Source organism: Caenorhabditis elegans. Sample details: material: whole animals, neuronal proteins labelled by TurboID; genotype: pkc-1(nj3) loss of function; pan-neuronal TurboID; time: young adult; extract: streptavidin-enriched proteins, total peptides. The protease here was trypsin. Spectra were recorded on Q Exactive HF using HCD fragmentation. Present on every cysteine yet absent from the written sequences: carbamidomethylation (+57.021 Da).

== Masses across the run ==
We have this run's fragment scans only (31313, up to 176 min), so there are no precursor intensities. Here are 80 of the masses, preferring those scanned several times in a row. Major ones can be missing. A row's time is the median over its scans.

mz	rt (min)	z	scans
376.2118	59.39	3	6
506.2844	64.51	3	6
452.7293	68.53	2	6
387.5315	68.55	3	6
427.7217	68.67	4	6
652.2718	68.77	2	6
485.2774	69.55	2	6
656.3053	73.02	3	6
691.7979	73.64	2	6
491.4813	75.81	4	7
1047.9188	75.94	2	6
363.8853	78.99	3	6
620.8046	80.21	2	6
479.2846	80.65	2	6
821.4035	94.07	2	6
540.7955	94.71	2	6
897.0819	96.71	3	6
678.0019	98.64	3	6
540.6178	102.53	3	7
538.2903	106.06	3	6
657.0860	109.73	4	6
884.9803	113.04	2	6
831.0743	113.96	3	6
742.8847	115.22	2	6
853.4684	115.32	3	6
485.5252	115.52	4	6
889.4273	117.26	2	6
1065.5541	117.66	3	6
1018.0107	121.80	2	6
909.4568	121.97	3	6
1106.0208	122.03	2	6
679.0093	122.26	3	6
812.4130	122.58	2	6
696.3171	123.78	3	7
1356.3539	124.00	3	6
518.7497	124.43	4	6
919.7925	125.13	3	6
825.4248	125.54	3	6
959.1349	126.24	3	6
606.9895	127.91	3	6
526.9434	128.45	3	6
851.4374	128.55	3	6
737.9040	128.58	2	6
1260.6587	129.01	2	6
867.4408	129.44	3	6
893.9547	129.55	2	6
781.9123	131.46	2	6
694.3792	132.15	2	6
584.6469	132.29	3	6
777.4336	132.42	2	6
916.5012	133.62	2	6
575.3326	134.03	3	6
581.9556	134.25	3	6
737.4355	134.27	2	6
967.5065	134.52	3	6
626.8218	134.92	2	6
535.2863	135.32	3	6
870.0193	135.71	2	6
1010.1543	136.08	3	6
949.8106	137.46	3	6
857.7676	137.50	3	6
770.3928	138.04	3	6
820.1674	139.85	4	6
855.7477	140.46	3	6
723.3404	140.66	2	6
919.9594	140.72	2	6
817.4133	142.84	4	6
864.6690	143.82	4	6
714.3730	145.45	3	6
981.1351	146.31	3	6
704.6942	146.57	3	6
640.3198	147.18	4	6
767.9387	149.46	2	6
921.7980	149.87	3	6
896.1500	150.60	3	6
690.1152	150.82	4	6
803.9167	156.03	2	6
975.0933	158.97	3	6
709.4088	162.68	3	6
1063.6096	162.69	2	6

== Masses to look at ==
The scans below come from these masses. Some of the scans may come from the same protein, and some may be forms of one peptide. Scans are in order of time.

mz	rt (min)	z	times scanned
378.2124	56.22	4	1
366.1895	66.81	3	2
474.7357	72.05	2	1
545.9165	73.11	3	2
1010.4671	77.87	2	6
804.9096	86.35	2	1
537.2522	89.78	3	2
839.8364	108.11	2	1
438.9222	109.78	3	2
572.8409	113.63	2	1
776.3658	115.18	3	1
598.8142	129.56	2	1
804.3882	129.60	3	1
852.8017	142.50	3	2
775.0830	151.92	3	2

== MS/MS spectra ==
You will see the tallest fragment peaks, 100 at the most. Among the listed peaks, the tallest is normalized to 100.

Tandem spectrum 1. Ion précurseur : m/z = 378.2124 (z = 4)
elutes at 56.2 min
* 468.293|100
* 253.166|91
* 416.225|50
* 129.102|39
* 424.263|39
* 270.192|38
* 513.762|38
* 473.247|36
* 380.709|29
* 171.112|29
Putative peptide: LRPTPNASRPSSAR [fairly high]
Source protein: Tyrosine-protein phosphatase non-receptor type ptp-2 (ptp-2, G5EC24)
Assignments: 468.293 -> b4, 253.166 -> b2-NH3, 416.225 -> y8^2, 270.192 -> b2, 473.247 -> y9^2, 380.709 -> y7^2

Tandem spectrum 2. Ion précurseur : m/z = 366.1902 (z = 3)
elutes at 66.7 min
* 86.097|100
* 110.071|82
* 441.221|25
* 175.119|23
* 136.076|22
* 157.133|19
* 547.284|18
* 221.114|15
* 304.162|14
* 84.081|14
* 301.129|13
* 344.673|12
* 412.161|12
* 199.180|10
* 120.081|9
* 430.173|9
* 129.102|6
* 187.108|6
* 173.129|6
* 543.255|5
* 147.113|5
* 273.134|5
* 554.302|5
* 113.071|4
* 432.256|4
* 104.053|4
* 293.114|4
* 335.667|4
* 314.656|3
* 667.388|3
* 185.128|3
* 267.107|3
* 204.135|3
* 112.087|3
Putative peptide: HYELLHER [high]
Source protein: Probable methylenetetrahydrofolate reductase (NADPH) (mthf-1, Q17693)
Assignments: 86.097 -> imm L/I, 110.071 -> imm H, 441.221 -> y3, 175.119 -> y1, 136.076 -> imm Y, 221.114 -> y3^2, 304.162 -> y2, 301.129 -> b2, 412.161 -> b3-H2O, 430.173 -> b3, 543.255 -> b4, 273.134 -> a2, 554.302 -> y4, 293.114 -> internal YE, 667.388 -> y5, 267.107 -> internal HE, 112.087 -> imm R-NH3

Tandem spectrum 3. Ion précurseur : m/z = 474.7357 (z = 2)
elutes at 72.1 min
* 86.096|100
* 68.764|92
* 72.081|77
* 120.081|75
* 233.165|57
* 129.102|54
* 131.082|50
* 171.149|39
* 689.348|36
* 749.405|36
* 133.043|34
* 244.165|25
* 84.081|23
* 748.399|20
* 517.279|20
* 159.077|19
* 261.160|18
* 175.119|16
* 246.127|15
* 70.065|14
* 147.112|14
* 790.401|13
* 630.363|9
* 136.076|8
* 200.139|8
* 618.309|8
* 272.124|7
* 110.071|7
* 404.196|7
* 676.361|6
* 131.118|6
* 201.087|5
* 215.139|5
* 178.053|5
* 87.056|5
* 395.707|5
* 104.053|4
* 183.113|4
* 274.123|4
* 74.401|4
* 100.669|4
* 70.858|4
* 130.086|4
Putative peptide: SACLLCPK [high]
Source protein: Proteasome activator complex subunit 4 (C14C10.5, Q17971)
Assignments: 86.096 -> imm L/I, 129.102 -> y1-H2O, 131.082 -> a2, 133.043 -> imm C(cam), 244.165 -> y2, 84.081 -> imm K-NH3, 517.279 -> y4, 159.077 -> b2, 70.065 -> imm P, 147.112 -> y1, 790.401 -> y6, 630.363 -> y5, 404.196 -> y3, 130.086 -> y1-NH3

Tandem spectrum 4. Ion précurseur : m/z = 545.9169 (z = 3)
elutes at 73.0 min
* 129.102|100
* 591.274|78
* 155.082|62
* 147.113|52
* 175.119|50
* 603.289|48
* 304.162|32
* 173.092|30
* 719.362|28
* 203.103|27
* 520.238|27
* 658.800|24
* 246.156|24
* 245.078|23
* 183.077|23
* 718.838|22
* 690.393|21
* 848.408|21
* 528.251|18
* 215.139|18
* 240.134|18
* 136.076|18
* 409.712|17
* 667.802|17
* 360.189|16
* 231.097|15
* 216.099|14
Putative peptide: EATEDEIEKASEER [high]
Source protein: STI1 domain-containing protein (hip-1, G5EE04)
Assignments: 591.274 -> y5, 175.119 -> y1, 603.289 -> y10^2, 304.162 -> y2, 173.092 -> a2, 719.362 -> y6, 203.103 -> internal TE-CO, 520.238 -> y4, 658.800 -> y11-H2O^2, 245.078 -> internal ED, 183.077 -> b2-H2O, 848.408 -> y7, 667.802 -> y11^2, 360.189 -> y6^2, 231.097 -> internal TE

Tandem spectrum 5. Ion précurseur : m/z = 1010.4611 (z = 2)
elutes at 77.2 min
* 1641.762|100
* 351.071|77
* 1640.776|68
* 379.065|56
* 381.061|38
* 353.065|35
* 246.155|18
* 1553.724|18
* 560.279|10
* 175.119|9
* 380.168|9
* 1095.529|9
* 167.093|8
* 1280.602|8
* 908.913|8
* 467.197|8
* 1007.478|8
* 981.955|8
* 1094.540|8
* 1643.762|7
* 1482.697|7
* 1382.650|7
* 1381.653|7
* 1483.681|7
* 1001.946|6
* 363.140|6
Putative peptide: unidentified

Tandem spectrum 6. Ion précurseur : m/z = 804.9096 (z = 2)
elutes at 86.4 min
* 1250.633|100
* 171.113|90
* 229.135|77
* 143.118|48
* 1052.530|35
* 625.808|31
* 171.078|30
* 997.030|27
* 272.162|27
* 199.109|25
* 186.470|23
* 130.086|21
Putative peptide: AVTSPTGYEVVGDSVK [fairly high]
Source protein: Glycoside hydrolase family 31 N-terminal domain-containing protein (aagr-4, O17352)
Assignments: 1250.633 -> y12, 171.113 -> b2, 143.118 -> a2, 1052.530 -> y10, 272.162 -> b3, 199.109 -> internal PT, 130.086 -> y1-NH3

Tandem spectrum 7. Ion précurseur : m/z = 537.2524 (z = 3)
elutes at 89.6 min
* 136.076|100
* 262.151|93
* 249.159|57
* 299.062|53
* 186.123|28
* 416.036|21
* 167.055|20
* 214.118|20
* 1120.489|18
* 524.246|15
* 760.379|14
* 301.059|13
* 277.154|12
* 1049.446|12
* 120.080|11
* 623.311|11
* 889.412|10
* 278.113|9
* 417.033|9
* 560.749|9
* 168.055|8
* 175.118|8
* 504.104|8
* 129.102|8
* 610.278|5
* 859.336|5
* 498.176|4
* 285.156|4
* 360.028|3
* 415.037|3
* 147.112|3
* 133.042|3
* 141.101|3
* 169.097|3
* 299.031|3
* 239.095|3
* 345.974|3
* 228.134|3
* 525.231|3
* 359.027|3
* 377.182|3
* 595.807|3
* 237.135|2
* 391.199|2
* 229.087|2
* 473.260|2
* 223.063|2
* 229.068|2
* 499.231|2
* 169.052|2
Putative peptide: LYNVACEHVFDSR [high]
Source protein: Proteasome activator complex subunit 4 (C14C10.5, Q17971)
Assignments: 136.076 -> imm Y, 262.151 -> y2, 249.159 -> a2, 186.123 -> internal NV-CO, 214.118 -> internal NV, 1120.489 -> y9, 524.246 -> y4, 760.379 -> y6, 277.154 -> b2, 1049.446 -> y8, 120.080 -> imm F, 623.311 -> y5, 889.412 -> y7, 278.113 -> internal YN, 560.749 -> y9^2, 175.118 -> y1, 610.278 -> y10^2, 498.176 -> internal ACEH, 285.156 -> internal NVA, 133.042 -> imm C(cam), 525.231 -> y8^2, 377.182 -> y3, 237.135 -> internal HV, 391.199 -> b3, 499.231 -> internal HVFD

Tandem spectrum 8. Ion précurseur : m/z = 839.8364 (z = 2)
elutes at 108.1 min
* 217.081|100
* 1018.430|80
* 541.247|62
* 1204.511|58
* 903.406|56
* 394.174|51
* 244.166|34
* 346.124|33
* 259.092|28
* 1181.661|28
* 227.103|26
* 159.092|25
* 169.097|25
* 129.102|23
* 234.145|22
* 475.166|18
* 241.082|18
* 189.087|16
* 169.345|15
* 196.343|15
Putative peptide: TDEEWDSFQFCSK [high]
Source protein: Proteasome activator complex subunit 4 (C14C10.5, Q17971)
Assignments: 217.081 -> b2, 1018.430 -> y8, 541.247 -> y4, 1204.511 -> y9, 903.406 -> y7, 394.174 -> y3, 346.124 -> b3, 259.092 -> internal EE, 159.092 -> imm W, 129.102 -> y1-H2O, 234.145 -> y2, 475.166 -> b4, 241.082 -> internal EE-H2O, 189.087 -> a2

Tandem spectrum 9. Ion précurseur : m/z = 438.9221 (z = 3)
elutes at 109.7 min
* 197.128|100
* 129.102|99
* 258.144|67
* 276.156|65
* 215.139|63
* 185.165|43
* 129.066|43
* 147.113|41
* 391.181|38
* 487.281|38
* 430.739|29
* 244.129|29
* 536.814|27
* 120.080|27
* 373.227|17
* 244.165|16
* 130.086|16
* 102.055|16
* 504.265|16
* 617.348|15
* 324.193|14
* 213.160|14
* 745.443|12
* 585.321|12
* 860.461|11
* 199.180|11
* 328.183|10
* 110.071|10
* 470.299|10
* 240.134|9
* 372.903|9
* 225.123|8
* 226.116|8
Putative peptide: EIVLDKLLDEK [high]
Source protein: Transthyretin-like family protein (ttr-18, Q17473)
Assignments: 129.102 -> y1-H2O, 258.144 -> y2-H2O, 276.156 -> y2, 215.139 -> a2, 185.165 -> internal IV-CO, 147.113 -> y1, 391.181 -> y3, 487.281 -> y8^2, 430.739 -> y7^2, 244.129 -> internal DK, 536.814 -> y9^2, 373.227 -> y6^2, 130.086 -> y1-NH3, 102.055 -> a1, 504.265 -> y4, 617.348 -> y5, 324.193 -> b3-H2O, 213.160 -> internal IV, 745.443 -> y6, 328.183 -> internal VLD, 470.299 -> internal LDKL, 225.123 -> b2-H2O

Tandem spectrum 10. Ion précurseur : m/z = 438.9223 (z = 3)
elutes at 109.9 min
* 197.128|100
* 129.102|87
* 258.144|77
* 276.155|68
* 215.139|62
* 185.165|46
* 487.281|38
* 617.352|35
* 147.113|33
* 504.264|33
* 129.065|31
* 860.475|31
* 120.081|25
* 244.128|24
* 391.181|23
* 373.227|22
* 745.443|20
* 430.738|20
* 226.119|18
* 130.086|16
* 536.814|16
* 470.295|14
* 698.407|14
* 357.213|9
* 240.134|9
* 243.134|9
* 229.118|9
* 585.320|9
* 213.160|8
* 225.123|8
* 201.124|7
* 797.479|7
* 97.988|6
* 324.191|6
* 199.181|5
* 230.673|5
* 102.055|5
The same precursor as scan 9 and at about the same time. The peaks in common include that scan's y3, y4, y5, y6, y6^2, y7^2, y8^2 and y9^2.
Putative peptide: EIVLDKLLDEK [high]
Source protein: Transthyretin-like family protein (ttr-18, Q17473)
Assignments: 129.102 -> y1-H2O, 258.144 -> y2-H2O, 276.155 -> y2, 215.139 -> a2, 185.165 -> internal IV-CO, 487.281 -> y8^2, 617.352 -> y5, 147.113 -> y1, 504.264 -> y4, 860.475 -> y7, 244.128 -> internal DK, 391.181 -> y3, 373.227 -> y6^2, 745.443 -> y6, 430.738 -> y7^2, 130.086 -> y1-NH3, 536.814 -> y9^2, 470.295 -> internal LDKL, 698.407 -> b6, 357.213 -> internal LDK, 243.134 -> b2, 229.118 -> internal LD, 213.160 -> internal IV, 225.123 -> b2-H2O, 201.124 -> internal LD-CO, 324.191 -> b3-H2O, 102.055 -> a1

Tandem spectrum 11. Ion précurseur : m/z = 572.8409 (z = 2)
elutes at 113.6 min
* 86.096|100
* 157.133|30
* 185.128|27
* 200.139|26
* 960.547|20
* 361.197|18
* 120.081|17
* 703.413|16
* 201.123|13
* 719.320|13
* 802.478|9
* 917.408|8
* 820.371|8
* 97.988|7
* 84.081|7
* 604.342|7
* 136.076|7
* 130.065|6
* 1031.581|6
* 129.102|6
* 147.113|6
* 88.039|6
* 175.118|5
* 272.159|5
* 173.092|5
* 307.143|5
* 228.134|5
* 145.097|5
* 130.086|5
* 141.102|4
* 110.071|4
Putative peptide: IASAVVASWLK [high]
Source protein: Proteasome activator complex subunit 4 (C14C10.5, Q17971)
Assignments: 86.096 -> imm L/I, 157.133 -> a2, 185.128 -> b2, 960.547 -> y9, 703.413 -> y6, 802.478 -> y7, 84.081 -> imm K-NH3, 604.342 -> y5, 1031.581 -> y10, 129.102 -> y1-H2O, 147.113 -> y1, 272.159 -> b3, 130.086 -> y1-NH3

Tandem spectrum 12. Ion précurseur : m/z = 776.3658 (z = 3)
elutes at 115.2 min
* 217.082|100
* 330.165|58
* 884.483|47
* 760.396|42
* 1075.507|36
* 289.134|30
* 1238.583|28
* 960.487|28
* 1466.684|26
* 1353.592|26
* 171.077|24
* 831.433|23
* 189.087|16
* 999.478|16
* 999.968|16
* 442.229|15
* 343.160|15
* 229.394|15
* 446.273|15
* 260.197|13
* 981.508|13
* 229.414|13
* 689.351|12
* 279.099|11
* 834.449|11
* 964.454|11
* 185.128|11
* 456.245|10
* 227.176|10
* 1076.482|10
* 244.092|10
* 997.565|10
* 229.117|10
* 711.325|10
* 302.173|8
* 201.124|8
Putative peptide: TDLATACKLDYDEAANEWLK [high]
Source protein: STI1 domain-containing protein (hip-1, G5EE04)
Assignments: 217.082 -> b2, 330.165 -> b3, 760.396 -> y6, 1075.507 -> y9, 289.134 -> internal CK, 1238.583 -> y10, 960.487 -> y8, 1466.684 -> y12, 1353.592 -> y11, 831.433 -> y7, 189.087 -> a2, 999.478 -> y17^2, 446.273 -> y3, 260.197 -> y2, 689.351 -> y5, 279.099 -> internal DY, 185.128 -> internal LA, 244.092 -> internal NE, 229.117 -> internal DL, 302.173 -> a3, 201.124 -> internal DL-CO

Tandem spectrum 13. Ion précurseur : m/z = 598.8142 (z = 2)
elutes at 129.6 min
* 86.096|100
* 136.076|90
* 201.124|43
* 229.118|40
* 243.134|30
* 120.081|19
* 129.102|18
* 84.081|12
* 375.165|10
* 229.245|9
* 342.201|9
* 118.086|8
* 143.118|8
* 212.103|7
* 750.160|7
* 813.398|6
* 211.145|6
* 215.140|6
Putative peptide: DLLISPNYYV [fairly high]
Source protein: Proteasome activator complex subunit 4 (C14C10.5, Q17971)
Assignments: 86.096 -> imm L/I, 136.076 -> imm Y, 201.124 -> a2, 229.118 -> b2, 375.165 -> internal PNY, 342.201 -> b3, 118.086 -> y1, 212.103 -> internal PN

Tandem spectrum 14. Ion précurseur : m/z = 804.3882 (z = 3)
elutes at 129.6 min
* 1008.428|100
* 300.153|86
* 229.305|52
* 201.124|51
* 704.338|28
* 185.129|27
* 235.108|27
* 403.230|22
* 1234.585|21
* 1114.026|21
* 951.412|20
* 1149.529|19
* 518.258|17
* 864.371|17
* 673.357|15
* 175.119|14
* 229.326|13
Putative peptide: IADISEQYKELLGSCWDEVR [high]
Source protein: Proteasome activator complex subunit 4 (C14C10.5, Q17971)
Assignments: 1008.428 -> y8, 300.153 -> b3, 201.124 -> internal IS, 704.338 -> y5, 185.129 -> b2, 403.230 -> y3, 1234.585 -> y10, 1114.026 -> y18^2, 951.412 -> y7, 1149.529 -> y19^2, 518.258 -> y4, 864.371 -> y6, 175.119 -> y1

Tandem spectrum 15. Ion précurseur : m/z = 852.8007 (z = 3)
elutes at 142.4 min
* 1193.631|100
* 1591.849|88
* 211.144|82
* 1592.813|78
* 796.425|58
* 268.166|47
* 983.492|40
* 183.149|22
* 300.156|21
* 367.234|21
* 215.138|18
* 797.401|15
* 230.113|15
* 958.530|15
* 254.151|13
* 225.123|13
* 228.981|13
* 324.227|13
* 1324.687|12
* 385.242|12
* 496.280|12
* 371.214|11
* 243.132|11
Putative peptide: EIGITQPIIPGIMPIMGYESIKR [fairly high]
Source protein: Probable methylenetetrahydrofolate reductase (NADPH) (mthf-1, Q17693)
Assignments: 1193.631 -> y10, 1591.849 -> y14, 211.144 -> internal PI, 796.425 -> y14^2, 268.166 -> internal IPG, 983.492 -> y8, 183.149 -> internal PI-CO, 300.156 -> b3, 215.138 -> a2, 230.113 -> internal TQ, 225.123 -> b2-H2O, 324.227 -> internal PII, 1324.687 -> y11, 385.242 -> internal IGIT, 496.280 -> b5-H2O, 243.132 -> b2

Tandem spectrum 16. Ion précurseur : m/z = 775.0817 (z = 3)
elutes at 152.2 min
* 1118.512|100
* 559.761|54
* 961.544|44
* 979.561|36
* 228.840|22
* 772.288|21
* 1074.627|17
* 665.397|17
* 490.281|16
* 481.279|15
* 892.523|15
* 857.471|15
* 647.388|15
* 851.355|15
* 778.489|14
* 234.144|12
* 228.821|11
Putative peptide: THVITILNSLLPGLDCNDISK [fairly high]
Source protein: Proteasome activator complex subunit 4 (C14C10.5, Q17971)
Assignments: 1118.512 -> y10, 559.761 -> y10^2, 961.544 -> b9-H2O, 979.561 -> b9, 1074.627 -> b10-H2O, 665.397 -> b6, 490.281 -> b9^2, 481.279 -> b9-H2O^2, 892.523 -> b8, 647.388 -> b6-H2O, 851.355 -> y7, 234.144 -> y2

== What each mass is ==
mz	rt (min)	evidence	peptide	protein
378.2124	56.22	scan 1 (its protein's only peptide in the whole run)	LRPTPNASRPSSAR	ptp-2 (rests on one peptide)
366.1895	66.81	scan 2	HYELLHER	mthf-1
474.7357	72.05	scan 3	SACLLCPK	C14C10.5
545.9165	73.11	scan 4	EATEDEIEKASEER	hip-1
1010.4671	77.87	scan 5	no label	-
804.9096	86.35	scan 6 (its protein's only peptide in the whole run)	AVTSPTGYEVVGDSVK	aagr-4 (rests on one peptide)
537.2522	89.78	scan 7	LYNVACEHVFDSR	C14C10.5
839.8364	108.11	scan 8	TDEEWDSFQFCSK	C14C10.5
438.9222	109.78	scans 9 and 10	EIVLDKLLDEK	ttr-18
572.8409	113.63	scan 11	IASAVVASWLK	C14C10.5
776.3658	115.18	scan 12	TDLATACKLDYDEAANEWLK	hip-1
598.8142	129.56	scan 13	DLLISPNYYV	C14C10.5
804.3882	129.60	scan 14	IADISEQYKELLGSCWDEVR	C14C10.5
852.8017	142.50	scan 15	EIGITQPIIPGIMPIMGYESIKR	mthf-1
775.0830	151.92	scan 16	THVITILNSLLPGLDCNDISK	C14C10.5

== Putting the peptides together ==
- Scans 2 and 15: 2 peptides of Probable methylenetetrahydrofolate reductase (NADPH) (mthf-1, Q17693). These scans cover residues 54-61 and 258-280 of its 663 residues.
- Scans 3, 7, 8, 11, 13, 14 and 16: 7 peptides of Proteasome activator complex subunit 4 (C14C10.5, Q17971). These scans cover residues 466-473, 524-544, 659-671, 1253-1263, 1312-1324, 1588-1607 and 1899-1908 of its 1908 residues.
- Scans 4 and 12: 2 peptides of STI1 domain-containing protein (hip-1, G5EE04). These scans cover residues 106-119 and 204-223 of its 422 residues.